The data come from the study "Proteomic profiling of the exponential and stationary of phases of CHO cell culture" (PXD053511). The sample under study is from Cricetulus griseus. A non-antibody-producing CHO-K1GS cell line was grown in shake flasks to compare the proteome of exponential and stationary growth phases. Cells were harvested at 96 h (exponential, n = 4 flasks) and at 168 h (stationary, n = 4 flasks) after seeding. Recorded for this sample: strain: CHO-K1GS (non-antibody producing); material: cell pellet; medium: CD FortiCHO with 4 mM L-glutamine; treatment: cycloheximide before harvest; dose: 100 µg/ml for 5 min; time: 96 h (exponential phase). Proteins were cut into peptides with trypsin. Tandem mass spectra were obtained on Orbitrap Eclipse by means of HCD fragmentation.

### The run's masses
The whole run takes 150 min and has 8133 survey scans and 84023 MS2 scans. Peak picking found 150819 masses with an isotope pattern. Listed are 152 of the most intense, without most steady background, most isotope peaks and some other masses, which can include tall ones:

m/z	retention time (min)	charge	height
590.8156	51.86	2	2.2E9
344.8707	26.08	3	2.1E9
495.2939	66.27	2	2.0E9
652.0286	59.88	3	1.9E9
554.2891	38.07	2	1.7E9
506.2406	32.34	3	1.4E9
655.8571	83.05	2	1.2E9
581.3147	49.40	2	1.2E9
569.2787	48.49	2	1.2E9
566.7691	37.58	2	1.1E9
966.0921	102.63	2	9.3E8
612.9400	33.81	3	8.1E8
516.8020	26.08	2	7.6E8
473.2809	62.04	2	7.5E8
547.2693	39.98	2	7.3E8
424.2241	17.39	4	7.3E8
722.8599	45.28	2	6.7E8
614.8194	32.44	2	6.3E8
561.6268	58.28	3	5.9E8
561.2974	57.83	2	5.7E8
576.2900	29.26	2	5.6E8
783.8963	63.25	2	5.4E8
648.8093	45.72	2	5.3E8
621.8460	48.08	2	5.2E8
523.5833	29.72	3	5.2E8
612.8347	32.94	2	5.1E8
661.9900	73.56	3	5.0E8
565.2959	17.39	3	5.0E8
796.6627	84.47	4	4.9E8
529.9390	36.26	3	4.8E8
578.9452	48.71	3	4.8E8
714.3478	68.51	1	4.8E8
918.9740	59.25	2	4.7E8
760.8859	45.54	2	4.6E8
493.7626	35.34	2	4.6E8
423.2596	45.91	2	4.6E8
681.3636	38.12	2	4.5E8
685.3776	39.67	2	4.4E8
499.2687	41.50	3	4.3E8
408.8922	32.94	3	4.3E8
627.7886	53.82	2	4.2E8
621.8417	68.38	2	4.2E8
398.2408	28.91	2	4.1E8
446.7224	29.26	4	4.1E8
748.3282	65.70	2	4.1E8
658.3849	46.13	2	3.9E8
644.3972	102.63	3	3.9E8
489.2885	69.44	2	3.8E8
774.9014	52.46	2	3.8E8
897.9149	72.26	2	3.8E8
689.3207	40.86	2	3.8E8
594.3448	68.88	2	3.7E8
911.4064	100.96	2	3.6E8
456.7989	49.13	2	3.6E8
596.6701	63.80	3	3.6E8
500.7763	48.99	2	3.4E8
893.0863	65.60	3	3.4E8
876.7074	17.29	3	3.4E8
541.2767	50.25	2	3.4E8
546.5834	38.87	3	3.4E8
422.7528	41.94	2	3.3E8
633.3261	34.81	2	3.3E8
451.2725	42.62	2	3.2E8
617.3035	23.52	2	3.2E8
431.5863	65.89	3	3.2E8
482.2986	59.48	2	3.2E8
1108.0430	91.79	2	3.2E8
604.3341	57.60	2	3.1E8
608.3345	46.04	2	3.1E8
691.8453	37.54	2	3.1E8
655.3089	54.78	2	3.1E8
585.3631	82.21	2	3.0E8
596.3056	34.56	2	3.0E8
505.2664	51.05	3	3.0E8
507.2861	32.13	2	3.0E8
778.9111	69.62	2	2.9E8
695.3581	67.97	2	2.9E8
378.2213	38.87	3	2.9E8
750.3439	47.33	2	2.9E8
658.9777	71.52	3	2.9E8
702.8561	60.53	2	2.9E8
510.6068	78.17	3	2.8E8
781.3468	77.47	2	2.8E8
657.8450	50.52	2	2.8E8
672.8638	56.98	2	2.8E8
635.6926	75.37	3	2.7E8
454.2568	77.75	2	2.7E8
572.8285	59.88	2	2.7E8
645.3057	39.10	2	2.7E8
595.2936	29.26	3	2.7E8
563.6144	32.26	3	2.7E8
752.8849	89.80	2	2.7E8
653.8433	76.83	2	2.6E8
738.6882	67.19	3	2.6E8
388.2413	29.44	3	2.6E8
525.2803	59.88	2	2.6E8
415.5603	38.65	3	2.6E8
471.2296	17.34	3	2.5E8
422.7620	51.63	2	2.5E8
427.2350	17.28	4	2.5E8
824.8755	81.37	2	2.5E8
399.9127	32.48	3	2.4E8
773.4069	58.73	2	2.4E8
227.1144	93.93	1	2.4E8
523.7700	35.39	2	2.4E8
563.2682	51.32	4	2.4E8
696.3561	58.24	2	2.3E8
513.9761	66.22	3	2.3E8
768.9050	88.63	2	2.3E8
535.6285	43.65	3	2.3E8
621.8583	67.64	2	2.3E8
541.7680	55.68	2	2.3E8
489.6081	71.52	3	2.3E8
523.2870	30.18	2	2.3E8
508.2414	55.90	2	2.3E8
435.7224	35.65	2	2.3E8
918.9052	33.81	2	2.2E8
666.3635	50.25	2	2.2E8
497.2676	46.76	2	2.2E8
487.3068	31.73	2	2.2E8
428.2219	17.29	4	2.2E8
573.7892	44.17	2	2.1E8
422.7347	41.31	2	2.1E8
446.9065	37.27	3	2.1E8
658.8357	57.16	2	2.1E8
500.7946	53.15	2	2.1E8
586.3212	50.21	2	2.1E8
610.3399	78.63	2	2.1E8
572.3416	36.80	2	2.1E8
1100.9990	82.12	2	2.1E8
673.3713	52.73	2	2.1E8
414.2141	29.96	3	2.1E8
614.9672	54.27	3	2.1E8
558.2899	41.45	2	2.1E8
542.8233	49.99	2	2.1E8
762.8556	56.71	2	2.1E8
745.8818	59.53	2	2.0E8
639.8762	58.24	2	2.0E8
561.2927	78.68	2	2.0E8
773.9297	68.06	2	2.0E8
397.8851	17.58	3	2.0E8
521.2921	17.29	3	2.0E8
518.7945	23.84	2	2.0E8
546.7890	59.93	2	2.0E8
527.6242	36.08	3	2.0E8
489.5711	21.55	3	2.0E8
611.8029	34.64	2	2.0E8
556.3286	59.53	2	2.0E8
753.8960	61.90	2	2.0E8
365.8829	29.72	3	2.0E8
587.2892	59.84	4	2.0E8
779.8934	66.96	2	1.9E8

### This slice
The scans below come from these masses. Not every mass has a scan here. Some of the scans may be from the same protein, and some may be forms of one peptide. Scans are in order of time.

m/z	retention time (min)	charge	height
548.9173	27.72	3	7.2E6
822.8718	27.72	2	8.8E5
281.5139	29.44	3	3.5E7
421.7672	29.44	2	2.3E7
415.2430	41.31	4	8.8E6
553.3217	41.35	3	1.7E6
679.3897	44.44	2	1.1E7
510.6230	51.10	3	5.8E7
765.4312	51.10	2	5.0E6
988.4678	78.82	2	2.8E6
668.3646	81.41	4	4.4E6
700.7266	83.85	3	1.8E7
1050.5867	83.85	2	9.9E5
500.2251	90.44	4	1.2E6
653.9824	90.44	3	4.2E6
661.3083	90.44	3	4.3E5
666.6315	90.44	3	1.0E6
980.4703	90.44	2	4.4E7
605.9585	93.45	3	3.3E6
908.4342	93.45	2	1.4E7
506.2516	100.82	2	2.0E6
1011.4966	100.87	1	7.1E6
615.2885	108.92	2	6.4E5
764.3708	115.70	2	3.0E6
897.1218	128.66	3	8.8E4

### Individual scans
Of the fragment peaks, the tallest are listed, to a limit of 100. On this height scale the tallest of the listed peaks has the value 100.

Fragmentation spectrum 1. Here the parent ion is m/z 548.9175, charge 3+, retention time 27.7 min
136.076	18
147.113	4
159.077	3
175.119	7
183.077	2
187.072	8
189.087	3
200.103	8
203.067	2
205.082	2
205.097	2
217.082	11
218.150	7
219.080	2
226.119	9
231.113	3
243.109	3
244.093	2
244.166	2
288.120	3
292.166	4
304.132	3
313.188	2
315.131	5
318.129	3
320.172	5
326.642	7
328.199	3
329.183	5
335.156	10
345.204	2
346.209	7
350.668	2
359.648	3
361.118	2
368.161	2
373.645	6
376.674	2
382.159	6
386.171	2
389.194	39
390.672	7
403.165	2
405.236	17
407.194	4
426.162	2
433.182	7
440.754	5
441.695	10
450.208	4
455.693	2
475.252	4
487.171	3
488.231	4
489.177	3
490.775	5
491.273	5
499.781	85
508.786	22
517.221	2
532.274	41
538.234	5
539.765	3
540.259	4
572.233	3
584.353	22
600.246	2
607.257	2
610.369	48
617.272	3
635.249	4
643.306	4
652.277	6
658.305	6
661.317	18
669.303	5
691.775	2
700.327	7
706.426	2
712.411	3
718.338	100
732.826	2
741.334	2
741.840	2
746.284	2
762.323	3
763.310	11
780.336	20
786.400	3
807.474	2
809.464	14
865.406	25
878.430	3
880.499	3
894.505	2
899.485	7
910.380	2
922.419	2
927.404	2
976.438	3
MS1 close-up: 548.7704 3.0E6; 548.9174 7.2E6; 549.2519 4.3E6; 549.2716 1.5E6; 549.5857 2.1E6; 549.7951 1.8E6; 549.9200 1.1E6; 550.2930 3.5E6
Matched peaks: y1 +K 147.113; y2 +A 218.150; y3 +Q 346.209; y4 +E 475.252; y5 +G 532.274; y6 +E 661.317; y7 +G 718.338; y8 +F 865.406; y13^2 741.334; b2 +YK 292.166; b3 +D 407.194; b4 +M 538.234; b5 +N 652.277; b5^2 326.642; b6 +Q 780.336; b6^2 390.672; b7 +F 927.404; y3-H2O 328.199; y3-NH3 329.183; y6-H2O 643.306; y7-H2O 700.327; y7-H2O^2 350.668; y9-NH3 976.438; y9-H2O^2 488.231; y13-NH3^2 732.826; b5-NH3 635.249; b5-NH3^2 318.129; b6-H2O 762.323; b6-NH3 763.310; b6-NH3^2 382.159; b7-NH3 910.380; b7-NH3^2 455.693; int. GE-CO 159.077; int. GE 187.072; int. FG 205.097; int. NQ 243.109; int. GEG 244.093; int. GEQ 315.131; int. DMN 361.118; int. GEQA 386.171; int. DMNQ 489.177; immonium Y 136.076; y13^2+i 741.840
Best match: YKDMNQFGEGEQAK [very high, 99%]
From: Vigilin (Hdlbp, G3H4V0)
Likely also present: AQLKPPATSDA/2 at m/z 549.79, with b2 200.103; y2 205.082; b3 313.188; y7 658.305; b7 706.426; y8 786.400; b8 807.474; b9 894.505; y9 899.485

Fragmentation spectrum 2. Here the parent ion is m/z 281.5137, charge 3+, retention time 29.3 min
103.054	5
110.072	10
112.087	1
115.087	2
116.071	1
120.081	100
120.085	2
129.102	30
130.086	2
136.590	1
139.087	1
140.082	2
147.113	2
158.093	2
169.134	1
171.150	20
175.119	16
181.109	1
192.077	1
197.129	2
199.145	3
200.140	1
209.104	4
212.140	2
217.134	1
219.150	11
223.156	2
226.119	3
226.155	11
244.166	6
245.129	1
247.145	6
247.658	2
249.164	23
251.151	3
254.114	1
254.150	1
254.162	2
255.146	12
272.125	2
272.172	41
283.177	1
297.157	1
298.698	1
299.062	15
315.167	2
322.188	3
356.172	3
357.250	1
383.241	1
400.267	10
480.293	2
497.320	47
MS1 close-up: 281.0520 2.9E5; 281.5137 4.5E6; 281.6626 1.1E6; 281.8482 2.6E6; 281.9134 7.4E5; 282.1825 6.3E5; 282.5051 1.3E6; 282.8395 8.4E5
Matched peaks: y1 +R 175.119; y2 +P 272.172; y2^2 136.590; y3 +K 400.267; y4 +P 497.320; y4^2 249.164; y5^2 +V 298.698; b2 +FV 247.145; y1-NH3 158.093; y2-H2O 254.162; y2-NH3 255.146; y3-NH3 383.241; y4-NH3 480.293; a2 219.150; int. VP-CO 169.134; int. VV-CO 171.150; int. VP 197.129; int. VV 199.145; int. PK 226.155; immonium R-NH3 112.087; immonium F 120.081
Best match: FVVPKPR [very high, 99%]
From: Solute carrier family 25 member 3 (H671_1g3498, A0A061IK63)

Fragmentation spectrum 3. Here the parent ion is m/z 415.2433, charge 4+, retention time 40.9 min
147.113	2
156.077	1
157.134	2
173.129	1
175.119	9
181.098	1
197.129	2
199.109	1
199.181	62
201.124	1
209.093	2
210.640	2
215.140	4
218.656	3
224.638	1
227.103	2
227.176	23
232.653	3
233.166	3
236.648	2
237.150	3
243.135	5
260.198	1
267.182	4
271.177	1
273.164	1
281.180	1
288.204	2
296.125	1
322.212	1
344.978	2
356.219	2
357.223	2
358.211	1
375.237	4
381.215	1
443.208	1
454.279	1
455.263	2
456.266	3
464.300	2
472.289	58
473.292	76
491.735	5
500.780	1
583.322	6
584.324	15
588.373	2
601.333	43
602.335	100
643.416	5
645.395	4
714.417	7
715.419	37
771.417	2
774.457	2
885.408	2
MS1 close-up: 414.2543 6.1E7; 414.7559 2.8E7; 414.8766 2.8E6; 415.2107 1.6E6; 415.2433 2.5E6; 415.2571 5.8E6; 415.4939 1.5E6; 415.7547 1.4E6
Matched peaks: y1 +K 147.113; y6 643.416; y6^2 322.212; y7 +M 774.457; y9^2 +PE 500.780; b4 464.300; b4^2 232.653; b5^2 +P 281.180; b3-H2O^2 175.119
Best match: LPRPPPPEMPASLKK [high, 90%]
From: Solute carrier family 25 member 3 (H671_1g3498, A0A061IK63)

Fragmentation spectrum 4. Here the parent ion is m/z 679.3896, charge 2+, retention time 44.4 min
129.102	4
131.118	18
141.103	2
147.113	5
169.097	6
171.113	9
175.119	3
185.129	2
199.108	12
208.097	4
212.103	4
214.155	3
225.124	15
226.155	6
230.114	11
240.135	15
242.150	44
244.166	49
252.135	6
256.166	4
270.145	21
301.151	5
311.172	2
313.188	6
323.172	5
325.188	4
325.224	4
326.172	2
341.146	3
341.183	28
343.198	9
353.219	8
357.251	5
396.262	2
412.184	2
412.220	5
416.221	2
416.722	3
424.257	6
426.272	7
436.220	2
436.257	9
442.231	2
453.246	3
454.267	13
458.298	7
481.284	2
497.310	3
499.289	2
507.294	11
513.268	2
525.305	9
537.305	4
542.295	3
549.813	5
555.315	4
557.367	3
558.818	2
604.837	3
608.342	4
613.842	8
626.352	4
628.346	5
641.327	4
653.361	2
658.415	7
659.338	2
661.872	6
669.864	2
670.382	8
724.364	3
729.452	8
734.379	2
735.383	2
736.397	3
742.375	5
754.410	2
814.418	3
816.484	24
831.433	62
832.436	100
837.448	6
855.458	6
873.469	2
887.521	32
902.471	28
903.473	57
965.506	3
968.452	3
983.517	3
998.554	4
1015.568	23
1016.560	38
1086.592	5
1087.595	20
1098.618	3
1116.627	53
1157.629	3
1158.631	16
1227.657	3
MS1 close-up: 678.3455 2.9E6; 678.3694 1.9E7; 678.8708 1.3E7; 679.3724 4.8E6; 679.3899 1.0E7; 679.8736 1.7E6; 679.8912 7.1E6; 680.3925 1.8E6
Matched peaks: y1 +K 147.113; y2 +P 244.166; y3 +I 357.251; y4 +T 458.298; y5 +V 557.367; y6 +T 658.415; y7 +A 729.452; y8 +S 816.484; y9 +A 887.521; y11 +TQ 1116.627; y11^2 558.818; b2 +LQ 242.150; b3 +T 343.198; b5 +QA 542.295; y1-H2O 129.102; y2-H2O 226.155; y10-NH3 998.554; y10-H2O^2 499.289; y11-H2O 1098.618; y11-H2O^2 549.813; y12-NH3 1227.657; y12-H2O^2 613.842; b2-NH3 225.124; b3-H2O 325.188; b3-NH3 326.172; b4-H2O 453.246; b10-H2O 983.517; a2 214.155; p-H2O^2 670.382; int. ASA-H2O 212.103; int. ASA 230.114; int. TQA 301.151
Best match: LQTQASATVTIPK [very high, 99%]
From: Vigilin (Hdlbp, G3H4V0)
Likely also present: TPAALAPSNLSSAR/2 at m/z 678.37, with y1 175.119; b2 199.108; b3 270.145; b4 341.183; b5 454.267; b6 525.305; y7 734.379; y8 831.433; y9 902.471; y11 1086.592; y12 1157.629

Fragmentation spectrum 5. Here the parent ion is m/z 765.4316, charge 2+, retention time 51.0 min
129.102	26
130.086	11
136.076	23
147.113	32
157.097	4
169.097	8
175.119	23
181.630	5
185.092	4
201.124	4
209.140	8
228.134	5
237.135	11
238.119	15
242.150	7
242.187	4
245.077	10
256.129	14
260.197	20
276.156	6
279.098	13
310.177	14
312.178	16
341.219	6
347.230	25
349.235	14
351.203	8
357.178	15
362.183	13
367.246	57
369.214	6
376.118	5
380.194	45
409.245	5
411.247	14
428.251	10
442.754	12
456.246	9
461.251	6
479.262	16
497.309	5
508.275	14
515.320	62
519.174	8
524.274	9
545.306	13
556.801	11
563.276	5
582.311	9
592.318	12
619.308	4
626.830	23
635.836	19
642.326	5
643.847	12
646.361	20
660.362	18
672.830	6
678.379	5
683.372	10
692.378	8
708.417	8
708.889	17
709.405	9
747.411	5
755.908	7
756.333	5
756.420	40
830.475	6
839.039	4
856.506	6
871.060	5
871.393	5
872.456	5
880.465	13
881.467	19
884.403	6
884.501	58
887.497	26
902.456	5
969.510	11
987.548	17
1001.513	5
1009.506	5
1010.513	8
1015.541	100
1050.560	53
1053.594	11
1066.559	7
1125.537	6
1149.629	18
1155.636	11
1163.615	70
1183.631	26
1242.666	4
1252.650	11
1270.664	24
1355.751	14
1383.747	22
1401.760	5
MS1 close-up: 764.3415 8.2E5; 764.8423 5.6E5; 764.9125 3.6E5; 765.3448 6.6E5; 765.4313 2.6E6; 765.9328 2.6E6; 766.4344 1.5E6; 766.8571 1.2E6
Relative to scan 3, this peptide measures about 128.10 Da lighter. Recurring here: scan 3's y1. Shifted by that mass: scan 3's y6 to 515.320 (y5 here), y7 to 646.361 (y6 here).
Matched peaks: y1 +K 147.113; y2 +L 260.197; y3 +S 347.230; y5 +PA 515.320; y6 +M 646.361; y8 +PE 872.456; y9 +P 969.510; y10 +P 1066.559; y11 +P 1163.615; y11^2 582.311; y12^2 +R 660.362; y13^2 +P 708.889; b3 +LPR 367.246; b8 884.501; b8^2 442.754; b9 +M 1015.541; b9^2 508.275; b10^2 +P 556.801; b11 +A 1183.631; b11^2 592.318; b12 +S 1270.664; b12^2 635.836; b13 +L 1383.747; b13^2 692.378; y1-H2O 129.102; y1-NH3 130.086; y2-H2O 242.187; y5-H2O 497.309; b3-H2O 349.235; b12-H2O 1252.650; b12-H2O^2 626.830; b13-H2O^2 683.372; a8 856.506; a9 987.548; a11 1155.636; a12 1242.666; a13 1355.751; p-H2O^2 756.420; int. PA 169.097; int. SL 201.124; int. PAS-H2O 238.119; int. PAS 256.129; int. PASL 369.214
Best match: LPRPPPPEMPASLK [very high, 99%]
From: Solute carrier family 25 member 3 (H671_1g3498, A0A061IK63)

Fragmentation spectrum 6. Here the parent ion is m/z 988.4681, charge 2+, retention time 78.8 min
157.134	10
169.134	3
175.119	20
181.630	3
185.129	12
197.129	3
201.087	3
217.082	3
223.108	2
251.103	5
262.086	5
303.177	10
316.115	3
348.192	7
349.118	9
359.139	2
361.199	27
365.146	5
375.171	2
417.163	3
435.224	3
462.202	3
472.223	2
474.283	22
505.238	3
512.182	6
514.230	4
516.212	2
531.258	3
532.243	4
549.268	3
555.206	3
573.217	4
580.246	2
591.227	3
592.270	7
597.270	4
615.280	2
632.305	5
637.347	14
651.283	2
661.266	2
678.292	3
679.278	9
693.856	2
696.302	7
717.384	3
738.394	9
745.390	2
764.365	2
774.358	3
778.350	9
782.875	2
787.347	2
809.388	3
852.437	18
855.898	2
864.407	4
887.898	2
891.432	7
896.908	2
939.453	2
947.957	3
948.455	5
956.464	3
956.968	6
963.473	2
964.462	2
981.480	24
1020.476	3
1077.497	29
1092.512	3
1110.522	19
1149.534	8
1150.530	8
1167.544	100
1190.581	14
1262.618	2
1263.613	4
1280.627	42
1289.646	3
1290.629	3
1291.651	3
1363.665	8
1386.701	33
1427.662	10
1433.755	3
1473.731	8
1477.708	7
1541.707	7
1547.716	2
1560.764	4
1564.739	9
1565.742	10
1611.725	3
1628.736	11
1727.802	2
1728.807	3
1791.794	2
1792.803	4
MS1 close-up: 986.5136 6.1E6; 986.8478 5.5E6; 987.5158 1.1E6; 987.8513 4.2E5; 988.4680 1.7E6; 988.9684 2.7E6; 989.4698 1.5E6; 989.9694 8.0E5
Matched peaks: y1 +R 175.119; y2 +W 361.199; y3 +L 474.283; y4 +Y 637.347; y5 +T 738.394; y6 +N 852.437; y7 +E 981.480; y8 +E 1110.522; y9 +G 1167.544; y10 +L 1280.627; y11 +M(ox) 1427.662; y12 +N 1541.707; y13 +S 1628.736; y14 +Y 1791.794; b2 +AL 185.129; b3 +Y 348.192; b4 +S 435.224; b5 +N 549.268; b6 +M(ox) 696.302; b7 +L 809.388; y7-H2O 963.473; y7-NH3 964.462; y8-H2O 1092.512; y9-H2O 1149.534; y10-H2O 1262.618; y10-NH3 1263.613; y10-NH3^2 632.305; y11-CH4SO 1363.665; y12-CH4SO 1477.708; y13-CH4SO 1564.739; y13-NH3 1611.725; y14-CH4SO 1727.802; y14-NH3^2 887.898; b5-H2O 531.258; b5-NH3 532.243; b6-H2O 678.292; b6-NH3 679.278; b7-CH4SO 745.390; a2 157.134; p-CH4SO^2 956.464; int. YS-CO 223.108; int. YS 251.103; int. NM(ox) 262.086; int. GEE 316.115; int. SNM(ox) 349.118; int. YSN 365.146; int. NM(ox)L 375.171; int. SNM(ox)L 462.202; int. YSNM(ox) 512.182; p-CH4SO^2+i 956.968; y9-H2O+i 1150.530; y13-CH4SO+i 1565.742; y14-CH4SO+i 1728.807; y14+i 1792.803
Best match: ALYSNM(ox)LGEENTYLWR [very high, 99%]
From: Solute carrier family 25 member 3 (H671_1g3498, A0A061IK63)

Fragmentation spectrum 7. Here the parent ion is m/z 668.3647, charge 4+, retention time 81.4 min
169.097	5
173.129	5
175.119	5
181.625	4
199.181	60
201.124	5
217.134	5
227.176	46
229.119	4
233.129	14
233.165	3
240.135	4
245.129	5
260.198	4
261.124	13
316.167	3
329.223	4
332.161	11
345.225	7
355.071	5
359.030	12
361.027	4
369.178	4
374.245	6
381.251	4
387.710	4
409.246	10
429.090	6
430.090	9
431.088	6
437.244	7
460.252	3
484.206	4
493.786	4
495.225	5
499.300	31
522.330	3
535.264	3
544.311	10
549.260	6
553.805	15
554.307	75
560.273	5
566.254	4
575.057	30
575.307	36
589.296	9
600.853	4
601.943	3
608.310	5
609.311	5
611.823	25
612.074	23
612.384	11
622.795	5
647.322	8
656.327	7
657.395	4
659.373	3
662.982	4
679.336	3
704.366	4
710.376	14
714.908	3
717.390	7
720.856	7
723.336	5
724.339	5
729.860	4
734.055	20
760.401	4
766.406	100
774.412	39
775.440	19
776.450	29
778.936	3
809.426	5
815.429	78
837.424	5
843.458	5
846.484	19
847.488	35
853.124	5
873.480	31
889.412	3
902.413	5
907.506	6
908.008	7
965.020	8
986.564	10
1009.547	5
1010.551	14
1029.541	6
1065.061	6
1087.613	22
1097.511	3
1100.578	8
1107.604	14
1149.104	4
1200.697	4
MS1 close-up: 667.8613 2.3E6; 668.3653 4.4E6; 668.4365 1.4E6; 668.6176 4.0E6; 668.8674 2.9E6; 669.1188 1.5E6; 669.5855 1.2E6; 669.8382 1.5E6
Matched peaks: y1 +R 175.119; y3 +AV 345.225; y4 +D 460.252; y5 +E 589.296; y6 +K 717.390; y7 +G 774.412; y7^2 387.710; y8 +V 873.480; y8^2 437.244; y9 +I 986.564; y9^2 493.786; y10 +T 1087.613; y10^2 544.311; y11 +I 1200.697; y11^2 600.853; y12^2 +L 657.395; y13^2 +D 714.908; y14^2 +Q 778.936; y15^2 +E 843.458; y16^2 +K 907.506; y17^2 +D 965.020; y18^2 +E 1029.541; y19^2 +A 1065.061; y19^3 710.376; y20^2 +A 1100.578; y20^3 734.055; y21^2 +P 1149.104; y21^3 766.406; y21^4 575.057; y22^3 +F 815.429; y22^4 611.823; y23^3 +I 853.124; b2 +II 227.176; b3 +F 374.245; b12^2 679.336; a2 199.181; int. PA 169.097; int. FP-CO 217.134; int. PAA 240.135; int. FP 245.129; int. FPA 316.167; int. PAAE 369.178; int. PAAED 484.206; y21^4+i 575.307; y22^4+i 612.074; y16^2+i 908.008
Best match: IIFPAAEDKEQDLITIVGKEDAVR [very high, 99%]
From: Vigilin (Hdlbp, G3H4V0)
Likely also present: LDPYAYIPLNR/2 at m/z 667.86, with b2 229.119; y4 499.300; b5 560.273; y5 612.384; b6 723.336; y7 846.484; y8 1009.547

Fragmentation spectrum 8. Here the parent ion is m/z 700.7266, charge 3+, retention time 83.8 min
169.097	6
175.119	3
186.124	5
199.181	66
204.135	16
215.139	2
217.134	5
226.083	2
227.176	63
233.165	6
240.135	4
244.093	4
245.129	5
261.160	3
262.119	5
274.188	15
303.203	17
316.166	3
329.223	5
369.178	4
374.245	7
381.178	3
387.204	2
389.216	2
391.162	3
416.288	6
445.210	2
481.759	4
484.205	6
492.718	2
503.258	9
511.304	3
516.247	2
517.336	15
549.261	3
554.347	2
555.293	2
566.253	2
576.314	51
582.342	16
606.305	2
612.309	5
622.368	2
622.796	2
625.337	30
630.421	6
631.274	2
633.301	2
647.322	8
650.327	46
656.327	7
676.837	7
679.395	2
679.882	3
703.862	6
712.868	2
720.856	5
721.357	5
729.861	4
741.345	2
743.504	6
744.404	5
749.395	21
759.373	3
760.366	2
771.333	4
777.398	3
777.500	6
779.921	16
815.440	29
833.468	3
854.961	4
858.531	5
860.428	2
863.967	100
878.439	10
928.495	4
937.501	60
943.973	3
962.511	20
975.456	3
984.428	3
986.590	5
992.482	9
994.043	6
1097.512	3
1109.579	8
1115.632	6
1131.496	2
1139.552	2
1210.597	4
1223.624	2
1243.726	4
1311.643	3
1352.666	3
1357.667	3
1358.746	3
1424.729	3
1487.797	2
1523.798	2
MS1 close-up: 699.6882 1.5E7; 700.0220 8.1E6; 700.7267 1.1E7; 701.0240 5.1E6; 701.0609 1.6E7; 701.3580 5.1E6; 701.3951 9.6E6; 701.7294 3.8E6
Compared with scan 7, the neutral mass is about 570.27 Da lighter. Shared peaks include scan 7's b2 and b3. Moved by the same mass: that scan's y7 to 204.135 (y2 here), y8 to 303.203 (y3 here), y9 to 416.288 (y4 here), y10 to 517.336 (y5 here), y11 to 630.421 (y6 here).
Matched peaks: y2 +GK 204.135; y3 +V 303.203; y4 +I 416.288; y5 +T 517.336; y6 +I 630.421; y7 +L 743.504; y8 +D 858.531; y9 +Q 986.590; y10 +E 1115.632; y11 +K 1243.726; y11^2 622.368; y12 +D 1358.746; y12^2 679.882; y13 +E 1487.797; y13^2 744.404; y14^2 +A 779.921; y15^2 +A 815.440; y16^2 +P 863.967; y16^3 576.314; y17^2 +F 937.501; y17^3 625.337; y18^2 +I 994.043; b2 +II 227.176; b3 +F 374.245; b12 1357.667; y2-H2O 186.124; y16-H2O^2 854.961; y17-H2O^2 928.495; a2 199.181; int. PA 169.097; int. IT 215.139; int. FP-CO 217.134; int. IF-CO 233.165; int. PAA 240.135; int. QD 244.093; int. FP 245.129; int. IF 261.160; int. FPA 316.166; int. PAAE 369.178; int. FPAA 387.204; int. PAAED 484.205
Best match: IIFPAAEDKEQDLITIVGK [very high, 99%]
From: Vigilin (Hdlbp, G3H4V0)

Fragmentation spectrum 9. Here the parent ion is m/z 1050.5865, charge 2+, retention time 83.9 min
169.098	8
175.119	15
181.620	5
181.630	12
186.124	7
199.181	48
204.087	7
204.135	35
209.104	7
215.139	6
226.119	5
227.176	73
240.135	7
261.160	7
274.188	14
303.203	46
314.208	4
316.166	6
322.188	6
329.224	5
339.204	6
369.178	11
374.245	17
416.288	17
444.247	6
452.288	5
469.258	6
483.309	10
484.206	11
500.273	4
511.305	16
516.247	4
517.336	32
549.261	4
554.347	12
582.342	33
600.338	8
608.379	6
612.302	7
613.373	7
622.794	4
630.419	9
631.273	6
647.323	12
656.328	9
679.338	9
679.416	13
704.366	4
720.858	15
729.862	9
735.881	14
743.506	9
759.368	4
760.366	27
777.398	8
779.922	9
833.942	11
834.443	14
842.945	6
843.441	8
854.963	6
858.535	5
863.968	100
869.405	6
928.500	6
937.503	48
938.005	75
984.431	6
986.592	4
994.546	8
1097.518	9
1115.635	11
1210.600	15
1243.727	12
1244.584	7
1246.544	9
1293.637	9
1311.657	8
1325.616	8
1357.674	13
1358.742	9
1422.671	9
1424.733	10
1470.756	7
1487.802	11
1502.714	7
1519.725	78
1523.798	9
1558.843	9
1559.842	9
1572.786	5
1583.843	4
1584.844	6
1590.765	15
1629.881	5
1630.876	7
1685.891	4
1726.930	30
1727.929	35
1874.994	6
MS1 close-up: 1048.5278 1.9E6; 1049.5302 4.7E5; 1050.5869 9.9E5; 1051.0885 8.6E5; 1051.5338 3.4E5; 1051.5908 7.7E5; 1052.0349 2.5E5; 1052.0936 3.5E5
The same neutral mass as scan 8, at another charge and at about the same time. Recurring here: that scan's y8, y9, y10, y11, y13, y14^2, y16^2 and y17^2.
Matched peaks: y2 +GK 204.135; y3 +V 303.203; y4 +I 416.288; y5 +T 517.336; y6 +I 630.419; y7 +L 743.506; y8 +D 858.535; y9 +Q 986.592; y10 +E 1115.635; y11 +K 1243.727; y13 +ED 1487.802; y14 +A 1558.843; y14^2 779.922; y15 +A 1629.881; y16 +P 1726.930; y16^2 863.968; y17^2 +F 937.503; b2 +II 227.176; b3 +F 374.245; b6 +PAA 613.373; b12 1357.674; b12^2 679.338; b13 +L 1470.756; b13^2 735.881; b14 +I 1583.843; b15^2 +T 842.945; y2-H2O 186.124; y16-H2O^2 854.963; y17-H2O^2 928.500; b15-H2O^2 833.942; a2 199.181; int. PA 169.098; int. IT 215.139; int. PAA 240.135; int. IF 261.160; int. TIV 314.208; int. FPA 316.166; int. PAAE 369.178; int. PAAED 484.206; int. PAAEDK 612.302; b15-H2O^2+i 834.443; b15^2+i 843.441; y17^2+i 938.005; y14+i 1559.842; b14+i 1584.844; y15+i 1630.876; y16+i 1727.929
Best match: IIFPAAEDKEQDLITIVGK [very high, 99%]
From: Vigilin (Hdlbp, G3H4V0)

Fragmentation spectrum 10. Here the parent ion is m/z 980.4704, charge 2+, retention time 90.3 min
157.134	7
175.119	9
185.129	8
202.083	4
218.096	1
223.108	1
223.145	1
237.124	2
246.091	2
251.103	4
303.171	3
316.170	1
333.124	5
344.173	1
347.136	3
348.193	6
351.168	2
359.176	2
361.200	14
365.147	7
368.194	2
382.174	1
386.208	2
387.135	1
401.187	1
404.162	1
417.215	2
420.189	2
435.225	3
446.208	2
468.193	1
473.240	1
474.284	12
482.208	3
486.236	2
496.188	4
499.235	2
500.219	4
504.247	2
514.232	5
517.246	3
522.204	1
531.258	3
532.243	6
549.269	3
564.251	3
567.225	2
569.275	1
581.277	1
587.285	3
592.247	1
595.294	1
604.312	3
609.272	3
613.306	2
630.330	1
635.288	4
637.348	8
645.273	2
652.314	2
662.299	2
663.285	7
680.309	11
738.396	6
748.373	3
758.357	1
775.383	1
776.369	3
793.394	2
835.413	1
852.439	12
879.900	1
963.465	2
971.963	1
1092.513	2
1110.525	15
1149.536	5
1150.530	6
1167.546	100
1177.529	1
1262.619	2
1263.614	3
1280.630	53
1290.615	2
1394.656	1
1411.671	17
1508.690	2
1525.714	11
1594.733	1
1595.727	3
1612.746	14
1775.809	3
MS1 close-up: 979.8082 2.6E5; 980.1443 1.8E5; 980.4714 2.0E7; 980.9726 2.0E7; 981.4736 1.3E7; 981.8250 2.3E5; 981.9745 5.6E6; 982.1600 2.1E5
Compared with scan 6, this peptide measures about 16.00 Da lighter. Recurring here: scan 6's y2, y3, y4, y5, y6, y8, y9 and y10. Moved by the same mass: scan 6's b6 to 680.309, b7 to 793.394, y11 to 1411.671, y12 to 1525.714, y13 to 1612.746.
Matched peaks: y1 +R 175.119; y2 +W 361.200; y3 +L 474.284; y4 +Y 637.348; y5 +T 738.396; y6 +N 852.439; y8 +EE 1110.525; y9 +G 1167.546; y10 +L 1280.630; y11 +M 1411.671; y12 +N 1525.714; y13 +S 1612.746; y14 +Y 1775.809; b2 +AL 185.129; b3 +Y 348.193; b4 +S 435.225; b5 +N 549.269; b6 +M 680.309; b7 +L 793.394; y2-NH3 344.173; y6-NH3 835.413; y7-H2O 963.465; y8-H2O 1092.513; y9-H2O 1149.536; y9-NH3 1150.530; y10-H2O 1262.619; y10-NH3 1263.614; y11-NH3 1394.656; y12-NH3 1508.690; y13-H2O 1594.733; y13-NH3 1595.727; y14-NH3^2 879.900; b4-H2O 417.215; b5-H2O 531.258; b5-NH3 532.243; b6-H2O 662.299; b6-NH3 663.285; b7-H2O 775.383; b7-NH3 776.369; a2 157.134; a6 652.314; p-NH3^2 971.963; int. SN 202.083; int. NM-CO 218.096; int. YS-CO 223.108; int. NM 246.091; int. YS 251.103; int. SNM 333.124; int. YSN-H2O 347.136; int. NML 359.176; int. YSN 365.147; int. SNML 446.208; int. YSNM 496.188
Best match: ALYSNMLGEENTYLWR [very high, 99%]
From: Solute carrier family 25 member 3 (H671_1g3498, A0A061IK63)

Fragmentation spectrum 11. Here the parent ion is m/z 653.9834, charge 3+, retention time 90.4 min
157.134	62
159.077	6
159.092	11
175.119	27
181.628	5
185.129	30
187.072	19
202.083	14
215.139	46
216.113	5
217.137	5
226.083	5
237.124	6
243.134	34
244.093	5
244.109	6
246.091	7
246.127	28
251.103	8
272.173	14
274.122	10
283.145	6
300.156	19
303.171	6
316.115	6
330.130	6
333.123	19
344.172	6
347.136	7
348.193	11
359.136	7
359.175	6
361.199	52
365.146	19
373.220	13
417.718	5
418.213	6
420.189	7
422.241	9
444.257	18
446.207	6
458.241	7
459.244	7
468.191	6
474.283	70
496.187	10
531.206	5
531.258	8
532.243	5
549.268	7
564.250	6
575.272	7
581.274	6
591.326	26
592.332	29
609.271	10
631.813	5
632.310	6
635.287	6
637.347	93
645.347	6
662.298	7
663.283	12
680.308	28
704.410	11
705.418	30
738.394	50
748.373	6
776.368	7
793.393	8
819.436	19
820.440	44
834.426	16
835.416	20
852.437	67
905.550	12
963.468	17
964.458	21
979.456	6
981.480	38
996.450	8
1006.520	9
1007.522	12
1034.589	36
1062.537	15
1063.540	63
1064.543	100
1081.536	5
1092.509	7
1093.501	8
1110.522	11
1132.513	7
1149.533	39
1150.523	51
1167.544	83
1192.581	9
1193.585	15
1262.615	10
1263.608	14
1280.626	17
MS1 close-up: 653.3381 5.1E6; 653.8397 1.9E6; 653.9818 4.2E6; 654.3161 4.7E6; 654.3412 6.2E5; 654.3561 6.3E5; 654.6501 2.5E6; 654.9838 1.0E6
The same neutral mass as scan 10, at another charge and at about the same time. Shared peaks include that scan's y2, y3, y4, y5, y6, y8, y9 and y10.
Matched peaks: y1 +R 175.119; y2 +W 361.199; y3 +L 474.283; y4 +Y 637.347; y5 +T 738.394; y6 +N 852.437; y7 +E 981.480; y8 +E 1110.522; y9 +G 1167.544; y10 +L 1280.626; b2 +AL 185.129; b3 +Y 348.193; b5 +SN 549.268; b6 +M 680.308; b7 +L 793.393; b9 +GE 979.456; y2-NH3 344.172; y6-H2O 834.426; y6-NH3 835.416; y6-H2O^2 417.718; y6-NH3^2 418.213; y7-H2O 963.468; y7-NH3 964.458; y8-H2O 1092.509; y8-NH3 1093.501; y9-H2O 1149.533; y9-NH3 1150.523; y9-H2O^2 575.272; y10-H2O 1262.615; y10-NH3 1263.608; y10-H2O^2 631.813; y10-NH3^2 632.310; b5-H2O 531.258; b5-NH3 532.243; b6-H2O 662.298; b6-NH3 663.283; b7-NH3 776.368; a2 157.134; int. GE-CO 159.077; int. GE 187.072; int. SN 202.083; int. EN-H2O 226.083; int. EN 244.093; int. NM 246.091; int. YS 251.103; int. GEE 316.115; int. SNM 333.123; int. YSN-H2O 347.136; int. NML 359.175; int. YSN 365.146; int. SNML 446.207; int. YSNM 496.187; immonium W 159.092
Best match: ALYSNMLGEENTYLWR [very high, 99%]
From: Solute carrier family 25 member 3 (H671_1g3498, A0A061IK63)
Likely also present: LEGWDLFATPR/2 at m/z 652.84, with b2 243.134; y2 272.173; b3 300.156; y3 373.220; y4 444.257; y5 591.326; y6 704.410; y7 819.436; y9 1062.537

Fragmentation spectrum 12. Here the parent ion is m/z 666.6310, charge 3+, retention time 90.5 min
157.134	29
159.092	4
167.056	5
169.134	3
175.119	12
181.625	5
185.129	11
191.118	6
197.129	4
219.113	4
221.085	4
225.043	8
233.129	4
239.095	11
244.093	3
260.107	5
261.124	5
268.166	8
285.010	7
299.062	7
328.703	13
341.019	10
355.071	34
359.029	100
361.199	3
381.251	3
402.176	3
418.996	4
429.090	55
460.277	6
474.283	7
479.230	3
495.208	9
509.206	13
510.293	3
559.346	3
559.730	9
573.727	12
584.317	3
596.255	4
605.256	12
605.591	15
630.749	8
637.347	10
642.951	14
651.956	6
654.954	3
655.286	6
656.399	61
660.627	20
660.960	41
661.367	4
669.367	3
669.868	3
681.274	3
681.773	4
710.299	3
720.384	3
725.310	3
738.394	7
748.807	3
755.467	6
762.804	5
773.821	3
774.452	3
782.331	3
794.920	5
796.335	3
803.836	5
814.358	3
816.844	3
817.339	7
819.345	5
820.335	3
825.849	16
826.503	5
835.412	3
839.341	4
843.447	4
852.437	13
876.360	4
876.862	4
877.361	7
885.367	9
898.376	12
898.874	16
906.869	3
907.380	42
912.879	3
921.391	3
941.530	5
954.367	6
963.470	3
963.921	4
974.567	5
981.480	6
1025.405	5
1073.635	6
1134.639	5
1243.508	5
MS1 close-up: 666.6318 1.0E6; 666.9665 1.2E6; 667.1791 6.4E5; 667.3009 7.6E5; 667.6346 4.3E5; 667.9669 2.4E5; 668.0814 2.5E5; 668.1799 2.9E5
Relative to scan 11, the neutral mass is about 37.94 Da heavier. The peaks in common include that scan's b2, y1, y2, y3, y4, y5, y6 and y7.
Matched peaks: y1 +R 175.119; y2 +W 361.199; y3 +L 474.283; y4 +Y 637.347; y5 +T 738.394; y6 +N 852.437; y7 +E 981.480; y11^2 725.310; y12^2 +N 782.331; y13^2 +S 825.849; y14^2 +Y 907.380; y14^3 605.256; y15^2 +L 963.921; y15^3 642.951; b2 +AL 185.129; y5-H2O 720.384; y6-NH3 835.412; y7-H2O 963.470; y12-NH3^2 773.821; y13-H2O^2 816.844; y13-NH3^2 817.339; y14-H2O^2 898.376; y14-NH3^2 898.874; a2 157.134; p-H2O^3 660.627; p-NH3^3 660.960; immonium W 159.092; y14^3+i 605.591
Best match: ALYSNMLGEENTYLWR with a calcium ion in place of two protons (+37.947 Da) (unlocalised) [high, 90%]
From: Solute carrier family 25 member 3 (H671_1g3498, A0A061IK63)

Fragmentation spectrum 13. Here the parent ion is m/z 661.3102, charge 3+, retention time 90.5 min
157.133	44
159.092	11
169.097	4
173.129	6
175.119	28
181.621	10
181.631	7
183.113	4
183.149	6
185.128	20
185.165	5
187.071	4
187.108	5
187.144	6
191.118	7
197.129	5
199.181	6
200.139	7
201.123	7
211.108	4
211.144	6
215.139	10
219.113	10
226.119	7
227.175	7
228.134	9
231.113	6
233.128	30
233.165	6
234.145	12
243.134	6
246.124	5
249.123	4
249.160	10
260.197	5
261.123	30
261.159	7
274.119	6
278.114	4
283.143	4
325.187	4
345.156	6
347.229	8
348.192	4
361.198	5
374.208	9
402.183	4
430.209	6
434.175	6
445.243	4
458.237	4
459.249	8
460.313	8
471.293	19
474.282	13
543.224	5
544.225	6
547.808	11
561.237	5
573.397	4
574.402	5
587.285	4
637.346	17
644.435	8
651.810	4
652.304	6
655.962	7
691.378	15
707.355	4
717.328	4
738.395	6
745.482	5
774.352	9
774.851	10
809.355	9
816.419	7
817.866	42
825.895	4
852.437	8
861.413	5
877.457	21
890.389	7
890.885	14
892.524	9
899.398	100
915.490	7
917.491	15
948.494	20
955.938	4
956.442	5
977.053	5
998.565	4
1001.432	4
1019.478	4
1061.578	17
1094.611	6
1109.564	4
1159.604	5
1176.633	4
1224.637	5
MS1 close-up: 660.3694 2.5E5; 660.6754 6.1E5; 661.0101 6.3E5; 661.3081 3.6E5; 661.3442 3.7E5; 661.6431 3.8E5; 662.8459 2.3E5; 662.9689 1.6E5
Against scan 11, this peptide measures about 21.98 Da heavier. Recurring here: scan 11's b2, b3, y1, y2, y3, y4, y5 and y6. Shifted by that mass: scan 11's b9 to 1001.432.
Matched peaks: y1 +R 175.119; y2 +W 361.198; y3 +L 474.282; y4 +Y 637.346; y5 +T 738.395; y6 +N 852.437; y10^2 651.810; y11^2 +M 717.328; y12^2 +N 774.352; y13^2 +S 817.866; y14^2 +Y 899.398; y15^2 +L 955.938; b2 +AL 185.128; b3 +Y 348.192; b9 1001.432; y13-NH3^2 809.355; y14-H2O^2 890.389; y14-NH3^2 890.885; a2 157.133; immonium W 159.092; y12^2+i 774.851; y15^2+i 956.442
Best match: ALYSNMLGEENTYLWR + a sodium ion in place of a proton (+21.982 Da) (site open) [high, 90%]
From: Solute carrier family 25 member 3 (H671_1g3498, A0A061IK63)

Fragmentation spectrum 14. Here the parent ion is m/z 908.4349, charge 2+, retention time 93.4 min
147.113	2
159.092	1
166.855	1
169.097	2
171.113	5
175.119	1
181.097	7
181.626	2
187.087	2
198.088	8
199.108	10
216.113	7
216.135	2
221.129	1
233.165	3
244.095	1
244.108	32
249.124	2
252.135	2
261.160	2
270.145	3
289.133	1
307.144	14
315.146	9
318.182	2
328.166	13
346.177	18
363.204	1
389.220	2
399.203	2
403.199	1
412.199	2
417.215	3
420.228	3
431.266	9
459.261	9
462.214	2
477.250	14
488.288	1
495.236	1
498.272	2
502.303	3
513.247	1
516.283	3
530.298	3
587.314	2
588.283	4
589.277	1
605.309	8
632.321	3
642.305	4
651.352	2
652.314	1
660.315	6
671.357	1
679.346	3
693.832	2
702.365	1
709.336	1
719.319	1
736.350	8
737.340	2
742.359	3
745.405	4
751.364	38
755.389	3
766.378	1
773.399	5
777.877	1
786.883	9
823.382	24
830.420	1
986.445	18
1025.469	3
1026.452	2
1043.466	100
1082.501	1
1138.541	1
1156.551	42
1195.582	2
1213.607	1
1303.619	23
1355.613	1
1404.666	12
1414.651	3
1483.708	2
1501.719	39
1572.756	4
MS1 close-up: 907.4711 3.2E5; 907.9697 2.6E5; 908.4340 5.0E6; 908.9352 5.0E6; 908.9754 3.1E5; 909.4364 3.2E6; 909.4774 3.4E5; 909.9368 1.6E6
Matched peaks: y1 +K 147.113; y2 +C(cam) 307.144; y3 +L 420.228; y4 +G 477.250; y5 +Q 605.309; y6 +M 736.350; y7 +S 823.382; y8 +Y 986.445; y9 +G 1043.466; y10 +I 1156.551; y11 +F 1303.619; y11^2 652.314; y12 +T 1404.666; y13 +P 1501.719; y13^2 751.364; y14 +A 1572.756; y14^2 786.883; b2 +GW 244.108; b3 +A 315.146; b4 +P 412.199; b5 +T 513.247; b6 +F 660.315; b7 +I 773.399; b8 +G 830.420; y2-H2O 289.133; y3-NH3 403.199; y5-NH3 588.283; y6-NH3 719.319; y10-H2O 1138.541; y12-H2O^2 693.832; y13-H2O 1483.708; y13-H2O^2 742.359; y14-H2O^2 777.877; b5-H2O 495.236; b6-H2O 642.305; b7-H2O 755.389; a2 216.113; a6 632.321; a7 745.405; int. AP 169.097; int. IG 171.113; int. PT-H2O 181.097; int. PT 199.108; int. TF-CO 221.129; int. FI-CO 233.165; int. TF 249.124; int. APT-H2O 252.135; int. FI 261.160; int. APT 270.145; int. FIG 318.182; int. PTF-H2O 328.166; int. PTF 346.177; int. APTF 417.215; int. PTFI 459.261; int. PTFIG 516.283; int. PTFIGY 679.346; immonium W 159.092
Best match: GWAPTFIGYSMQGLC(cam)K [very high, 99%]
From: Solute carrier family 25 member 3 (H671_1g3498, A0A061IK63)

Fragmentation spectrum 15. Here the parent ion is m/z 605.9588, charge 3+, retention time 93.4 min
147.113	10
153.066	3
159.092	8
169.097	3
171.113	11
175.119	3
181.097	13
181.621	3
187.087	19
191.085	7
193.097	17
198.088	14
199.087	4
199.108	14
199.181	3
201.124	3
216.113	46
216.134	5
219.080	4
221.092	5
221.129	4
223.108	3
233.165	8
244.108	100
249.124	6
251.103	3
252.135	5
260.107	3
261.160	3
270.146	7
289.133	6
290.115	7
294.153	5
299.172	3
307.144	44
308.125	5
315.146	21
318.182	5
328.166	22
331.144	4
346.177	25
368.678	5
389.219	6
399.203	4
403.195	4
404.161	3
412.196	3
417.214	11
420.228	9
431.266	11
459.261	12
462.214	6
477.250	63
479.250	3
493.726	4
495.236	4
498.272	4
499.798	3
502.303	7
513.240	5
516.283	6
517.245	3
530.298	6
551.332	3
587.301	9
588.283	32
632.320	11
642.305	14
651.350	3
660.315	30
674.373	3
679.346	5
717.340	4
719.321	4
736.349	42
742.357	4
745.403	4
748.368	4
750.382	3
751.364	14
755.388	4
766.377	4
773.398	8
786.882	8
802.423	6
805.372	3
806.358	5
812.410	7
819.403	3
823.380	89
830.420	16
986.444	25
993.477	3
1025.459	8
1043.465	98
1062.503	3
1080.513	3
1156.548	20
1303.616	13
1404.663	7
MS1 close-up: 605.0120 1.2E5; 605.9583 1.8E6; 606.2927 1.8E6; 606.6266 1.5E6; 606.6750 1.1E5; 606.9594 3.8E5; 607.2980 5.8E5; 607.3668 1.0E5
Same neutral mass as scan 14, at another charge and at about the same time. The peaks in common include that scan's y7, y8, y9, y10, y11, y12, y13^2 and y14^2.
Matched peaks: y1 +K 147.113; y2 +C(cam) 307.144; y3 +L 420.228; y4 +G 477.250; y6 +MQ 736.349; y6^2 368.678; y7 +S 823.380; y8 +Y 986.444; y8^2 493.726; y9 +G 1043.465; y10 +I 1156.548; y11 +F 1303.616; y12 +T 1404.663; y13^2 +P 751.364; y14^2 +A 786.882; b2 +GW 244.108; b3 +A 315.146; b4 +P 412.196; b6 +TF 660.315; b7 +I 773.398; b8 +G 830.420; b9 +Y 993.477; b10 +S 1080.513; y2-H2O 289.133; y2-NH3 290.115; y5-NH3 588.283; y6-NH3 719.321; y7-H2O 805.372; y7-NH3 806.358; y9-H2O 1025.459; y13-H2O^2 742.357; b5-H2O 495.236; b6-H2O 642.305; b7-H2O 755.388; b8-H2O 812.410; b10-H2O 1062.503; a2 216.113; a6 632.320; a7 745.403; a8 802.423; int. AP 169.097; int. IG 171.113; int. PT-H2O 181.097; int. SM-CO 191.085; int. GY-CO 193.097; int. PT 199.108; int. SM 219.080; int. GY 221.092; int. TF-CO 221.129; int. YS-CO 223.108; int. FI-CO 233.165; int. TF 249.124; int. YS 251.103; int. APT-H2O 252.135; int. MQ 260.107; int. FI 261.160; int. APT 270.146; int. QGL 299.172; int. GYS 308.125; int. FIG 318.182; int. PTF-H2O 328.166; int. GLC(cam) 331.144; int. PTF 346.177; int. SMQG 404.161; int. APTF 417.214; int. PTFI 459.261; int. PTFIG 516.283; int. PTFIGY 679.346; immonium W 159.092
Best match: GWAPTFIGYSMQGLC(cam)K [very high, 99%]
From: Solute carrier family 25 member 3 (H671_1g3498, A0A061IK63)

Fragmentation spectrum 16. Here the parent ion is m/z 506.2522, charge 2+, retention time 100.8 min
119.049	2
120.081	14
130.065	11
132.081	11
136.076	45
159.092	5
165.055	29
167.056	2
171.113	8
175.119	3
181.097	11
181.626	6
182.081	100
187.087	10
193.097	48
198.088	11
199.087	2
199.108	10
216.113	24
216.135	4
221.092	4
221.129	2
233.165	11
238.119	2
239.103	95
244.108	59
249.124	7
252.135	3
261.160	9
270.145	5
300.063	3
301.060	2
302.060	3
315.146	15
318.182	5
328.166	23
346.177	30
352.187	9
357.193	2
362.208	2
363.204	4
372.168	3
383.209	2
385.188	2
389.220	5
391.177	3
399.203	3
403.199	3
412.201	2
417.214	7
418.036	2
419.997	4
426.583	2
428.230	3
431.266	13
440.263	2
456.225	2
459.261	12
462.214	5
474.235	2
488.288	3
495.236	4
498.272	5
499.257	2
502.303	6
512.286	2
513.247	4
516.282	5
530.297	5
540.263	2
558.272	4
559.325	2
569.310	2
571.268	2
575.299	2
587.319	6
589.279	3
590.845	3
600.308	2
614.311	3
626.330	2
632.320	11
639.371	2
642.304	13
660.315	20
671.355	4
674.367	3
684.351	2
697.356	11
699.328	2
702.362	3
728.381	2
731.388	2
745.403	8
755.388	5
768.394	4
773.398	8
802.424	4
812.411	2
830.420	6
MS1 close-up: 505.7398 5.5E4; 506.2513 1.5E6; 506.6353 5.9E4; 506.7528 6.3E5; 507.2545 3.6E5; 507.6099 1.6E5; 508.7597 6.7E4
Against scan 15, this peptide measures about 804.36 Da lighter. Shared peaks include scan 15's b2, b3, b4, b6, b7 and b8. Shifted by that mass: scan 15's y8 to 182.081 (y1 here), y9 to 239.103 (y2 here), y10 to 352.187 (y3 here), y11 to 499.257 (y4 here), y12 to 600.308 (y5 here).
Matched peaks: y1 +Y 182.081; y2 +G 239.103; y3 +I 352.187; y4 +F 499.257; y5 +T 600.308; y6 +P 697.356; y7 +A 768.394; b2 +GW 244.108; b3 +A 315.146; b4 +P 412.201; b5 +T 513.247; b6 +F 660.315; b7 +I 773.398; b8 +G 830.420; y2-H2O 221.092; b5-H2O 495.236; b6-H2O 642.304; b7-H2O 755.388; b8-H2O 812.411; a2 216.113; a6 632.320; a7 745.403; a8 802.424; int. IG 171.113; int. PT-H2O 181.097; int. PT 199.108; int. TF-CO 221.129; int. FI-CO 233.165; int. TF 249.124; int. APT-H2O 252.135; int. FI 261.160; int. APT 270.145; int. FIG 318.182; int. PTF-H2O 328.166; int. PTF 346.177; int. TFI 362.208; int. APTF 417.214; int. WAPT 456.225; int. PTFI 459.261; int. PTFIG 516.282; immonium F 120.081; immonium Y 136.076; immonium W 159.092
Best match: GWAPTFIGY [very high, 99%]
From: Solute carrier family 25 member 3 (H671_1g3498, A0A061IK63)

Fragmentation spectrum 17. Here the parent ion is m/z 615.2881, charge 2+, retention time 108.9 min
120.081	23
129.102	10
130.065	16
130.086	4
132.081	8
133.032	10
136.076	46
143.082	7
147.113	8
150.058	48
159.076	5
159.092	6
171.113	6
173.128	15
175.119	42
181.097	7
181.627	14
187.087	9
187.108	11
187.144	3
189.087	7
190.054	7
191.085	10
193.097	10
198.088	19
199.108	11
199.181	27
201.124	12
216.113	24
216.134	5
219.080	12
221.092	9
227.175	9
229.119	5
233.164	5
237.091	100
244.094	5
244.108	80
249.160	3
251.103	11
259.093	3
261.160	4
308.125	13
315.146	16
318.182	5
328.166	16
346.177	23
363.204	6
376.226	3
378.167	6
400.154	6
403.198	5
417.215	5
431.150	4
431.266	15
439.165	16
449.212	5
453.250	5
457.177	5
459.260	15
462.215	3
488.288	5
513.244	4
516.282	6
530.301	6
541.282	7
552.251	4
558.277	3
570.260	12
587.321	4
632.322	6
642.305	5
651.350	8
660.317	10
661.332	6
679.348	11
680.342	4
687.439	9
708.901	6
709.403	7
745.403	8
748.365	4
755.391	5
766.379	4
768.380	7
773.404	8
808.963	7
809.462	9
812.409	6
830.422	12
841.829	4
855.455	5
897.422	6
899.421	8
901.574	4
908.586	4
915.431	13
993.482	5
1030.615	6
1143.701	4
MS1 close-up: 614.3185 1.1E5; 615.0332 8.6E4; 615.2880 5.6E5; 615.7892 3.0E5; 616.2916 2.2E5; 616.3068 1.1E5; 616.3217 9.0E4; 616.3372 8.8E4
Compared with scan 16, this peptide measures about 218.07 Da heavier. The peaks in common include scan 16's b2, b3, b5, b6, b7 and b8. Moved by the same mass: scan 16's y1 to 400.154 (y3 here), y2 to 457.177 (y4 here), y3 to 570.260 (y5 here), y6 to 915.431 (y8 here).
Matched peaks: y1 +M 150.058; y2 +S 237.091; y3 +Y 400.154; y4 +G 457.177; y5 +I 570.260; y8 +PTF 915.431; b2 +GW 244.108; b3 +A 315.146; b5 +PT 513.244; b6 +F 660.317; b7 +I 773.404; b8 +G 830.422; b9 +Y 993.482; y2-H2O 219.080; y4-H2O 439.165; y5-H2O 552.251; y8-H2O 897.422; b6-H2O 642.305; b7-H2O 755.391; b8-H2O 812.409; a2 216.113; a6 632.322; a7 745.403; int. IG 171.113; int. PT-H2O 181.097; int. GY-CO 193.097; int. PT 199.108; int. GY 221.092; int. FI-CO 233.164; int. YS 251.103; int. FI 261.160; int. GYS 308.125; int. FIG 318.182; int. PTF-H2O 328.166; int. PTF 346.177; int. APTF 417.215; int. PTFI 459.260; int. PTFIG 516.282; int. PTFIGY 679.348; immonium F 120.081; immonium Y 136.076; immonium W 159.092
Best match: GWAPTFIGYSM [very high, 99%]
From: Solute carrier family 25 member 3 (H671_1g3498, A0A061IK63)

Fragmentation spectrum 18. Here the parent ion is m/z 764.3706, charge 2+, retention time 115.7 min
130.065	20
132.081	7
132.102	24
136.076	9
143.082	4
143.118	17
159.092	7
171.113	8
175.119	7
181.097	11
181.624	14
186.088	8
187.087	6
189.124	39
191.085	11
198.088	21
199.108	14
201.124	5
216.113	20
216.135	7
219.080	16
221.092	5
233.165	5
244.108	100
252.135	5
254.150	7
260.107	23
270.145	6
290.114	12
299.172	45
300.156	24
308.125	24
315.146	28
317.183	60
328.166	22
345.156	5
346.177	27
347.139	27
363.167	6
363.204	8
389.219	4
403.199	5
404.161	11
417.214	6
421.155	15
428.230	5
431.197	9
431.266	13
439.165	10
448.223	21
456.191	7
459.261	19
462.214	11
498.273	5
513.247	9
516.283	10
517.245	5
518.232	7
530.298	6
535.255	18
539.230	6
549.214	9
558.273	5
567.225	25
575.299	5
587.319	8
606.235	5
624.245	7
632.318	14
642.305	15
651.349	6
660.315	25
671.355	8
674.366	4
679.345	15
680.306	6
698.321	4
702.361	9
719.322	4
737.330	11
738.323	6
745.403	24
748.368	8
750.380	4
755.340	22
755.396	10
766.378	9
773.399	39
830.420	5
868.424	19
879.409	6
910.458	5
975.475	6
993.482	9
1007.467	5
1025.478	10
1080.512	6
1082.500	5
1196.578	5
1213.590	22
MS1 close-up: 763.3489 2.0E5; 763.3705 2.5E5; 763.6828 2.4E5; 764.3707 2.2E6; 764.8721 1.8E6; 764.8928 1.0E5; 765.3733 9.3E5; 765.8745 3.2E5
Compared with scan 15, the neutral mass is about 288.13 Da lighter. Shared peaks include that scan's b2, b3, b6, b7, b8, b9 and b10. Shifted by that mass: that scan's y3 to 132.102 (y1 here), y4 to 189.124 (y2 here), y6 to 448.223 (y4 here), y7 to 535.255 (y5 here), y8 to 698.321 (y6 here).
Matched peaks: y1 +L 132.102; y2 +G 189.124; y3 +Q 317.183; y4 +M 448.223; y5 +S 535.255; y6 +Y 698.321; y7 +G 755.340; y8 +I 868.424; y11 +PTF 1213.590; b2 +GW 244.108; b3 +A 315.146; b5 +PT 513.247; b6 +F 660.315; b7 +I 773.399; b8 +G 830.420; b9 +Y 993.482; b10 +S 1080.512; y2-H2O 171.113; y3-H2O 299.172; y3-NH3 300.156; y4-NH3 431.197; y5-H2O 517.245; y5-NH3 518.232; y6-H2O 680.306; y7-H2O 737.330; y11-NH3 1196.578; b6-H2O 642.305; b7-H2O 755.396; b9-H2O 975.475; a2 216.113; a6 632.318; a7 745.403; int. PT-H2O 181.097; int. QG 186.088; int. SM-CO 191.085; int. PT 199.108; int. SM 219.080; int. GY 221.092; int. APT-H2O 252.135; int. MQ 260.107; int. APT 270.145; int. GYS-H2O 290.114; int. GYS 308.125; int. PTF-H2O 328.166; int. PTF 346.177; int. SMQ 347.139; int. SMQG 404.161; int. APTF 417.214; int. GYSM 439.165; int. PTFI 459.261; int. PTFIG 516.283; int. PTFIGY 679.345; immonium Y 136.076; immonium W 159.092
Best match: GWAPTFIGYSMQGL [very high, 99%]
From: Solute carrier family 25 member 3 (H671_1g3498, A0A061IK63)

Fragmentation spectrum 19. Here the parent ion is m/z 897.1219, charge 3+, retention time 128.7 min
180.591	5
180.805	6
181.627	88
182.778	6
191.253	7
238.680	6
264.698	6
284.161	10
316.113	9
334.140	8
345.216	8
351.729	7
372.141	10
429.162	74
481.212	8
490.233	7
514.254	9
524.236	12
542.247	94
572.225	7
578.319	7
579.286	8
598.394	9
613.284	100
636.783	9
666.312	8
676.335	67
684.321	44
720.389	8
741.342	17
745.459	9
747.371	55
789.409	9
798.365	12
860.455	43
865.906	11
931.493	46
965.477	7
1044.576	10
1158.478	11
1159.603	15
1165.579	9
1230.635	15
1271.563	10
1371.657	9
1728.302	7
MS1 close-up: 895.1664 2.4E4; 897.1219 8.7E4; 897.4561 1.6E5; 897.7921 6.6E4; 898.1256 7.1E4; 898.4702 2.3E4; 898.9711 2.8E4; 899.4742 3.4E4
Matched peaks: y5 579.286; y6 +P 676.335; y7 +A 747.371; y8 +L 860.455; y9 +A 931.493; y10 +I 1044.576; y11 +D 1159.603; y12 +A 1230.635; b5 578.319; b7 +AA 720.389; b12 1165.579; b3-H2O 284.161; b8-H2O 789.409; int. FAD 334.140; int. FFAD 481.212
Best match: TSLYLAASASAEFFADIALAPMEATK [high, 90%]
From: Solute carrier family 25 member 3 (H671_1g3498, A0A061IK63)

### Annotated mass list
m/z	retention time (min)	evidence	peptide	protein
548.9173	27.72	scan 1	YKDMNQFGEGEQAK	Hdlbp
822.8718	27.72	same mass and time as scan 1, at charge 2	YKDMNQFGEGEQAK	Hdlbp
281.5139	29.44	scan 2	FVVPKPR	Solute carrier family 25 member 3 (A0A061IK63)
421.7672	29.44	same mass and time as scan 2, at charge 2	FVVPKPR	Solute carrier family 25 member 3 (A0A061IK63)
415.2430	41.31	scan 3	LPRPPPPEMPASLKK	Solute carrier family 25 member 3 (A0A061IK63)
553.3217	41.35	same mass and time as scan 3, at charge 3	LPRPPPPEMPASLKK	Solute carrier family 25 member 3 (A0A061IK63)
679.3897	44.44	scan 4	LQTQASATVTIPK	Hdlbp
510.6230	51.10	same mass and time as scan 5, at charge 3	LPRPPPPEMPASLK	Solute carrier family 25 member 3 (A0A061IK63)
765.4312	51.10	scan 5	LPRPPPPEMPASLK	Solute carrier family 25 member 3 (A0A061IK63)
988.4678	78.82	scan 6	ALYSNM(ox)LGEENTYLWR	Solute carrier family 25 member 3 (A0A061IK63)
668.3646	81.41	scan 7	IIFPAAEDKEQDLITIVGKEDAVR	Hdlbp
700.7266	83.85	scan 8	IIFPAAEDKEQDLITIVGK	Hdlbp
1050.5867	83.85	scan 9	IIFPAAEDKEQDLITIVGK	Hdlbp
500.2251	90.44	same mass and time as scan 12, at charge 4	ALYSNMLGEENTYLWR and a calcium ion in place of two protons (+37.947 Da), position not fixed by the fragments	Solute carrier family 25 member 3 (A0A061IK63)
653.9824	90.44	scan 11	ALYSNMLGEENTYLWR	Solute carrier family 25 member 3 (A0A061IK63)
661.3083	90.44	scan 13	ALYSNMLGEENTYLWR, carrying a sodium ion in place of a proton (+21.982 Da) at an undetermined site	Solute carrier family 25 member 3 (A0A061IK63)
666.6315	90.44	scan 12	ALYSNMLGEENTYLWR plus a calcium ion in place of two protons (+37.947 Da), site not determined	Solute carrier family 25 member 3 (A0A061IK63)
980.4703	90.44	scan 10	ALYSNMLGEENTYLWR	Solute carrier family 25 member 3 (A0A061IK63)
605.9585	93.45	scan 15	GWAPTFIGYSMQGLC(cam)K	Solute carrier family 25 member 3 (A0A061IK63)
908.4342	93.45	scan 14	GWAPTFIGYSMQGLC(cam)K	Solute carrier family 25 member 3 (A0A061IK63)
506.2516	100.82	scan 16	GWAPTFIGY	Solute carrier family 25 member 3 (A0A061IK63)
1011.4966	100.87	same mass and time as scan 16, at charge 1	GWAPTFIGY	Solute carrier family 25 member 3 (A0A061IK63)
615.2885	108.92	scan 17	GWAPTFIGYSM	Solute carrier family 25 member 3 (A0A061IK63)
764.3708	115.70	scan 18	GWAPTFIGYSMQGL	Solute carrier family 25 member 3 (A0A061IK63)
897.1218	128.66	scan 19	TSLYLAASASAEFFADIALAPMEATK	Solute carrier family 25 member 3 (A0A061IK63)

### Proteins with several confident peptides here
- Scans 1, 4, 7, 8 and 9: 4 peptides of Vigilin (Hdlbp, G3H4V0). These scans cover residues 89-102, 147-159 and 761-784 of its 1268 residues.
- Scans 2, 3, 5, 6, 10, 11, 12, 13, 14, 15, 16, 17, 18 and 19: 9 peptides of Solute carrier family 25 member 3 (H671_1g3498, A0A061IK63). These scans cover residues 78-93, 102-143, 204-210 and 298-312 of its 318 residues.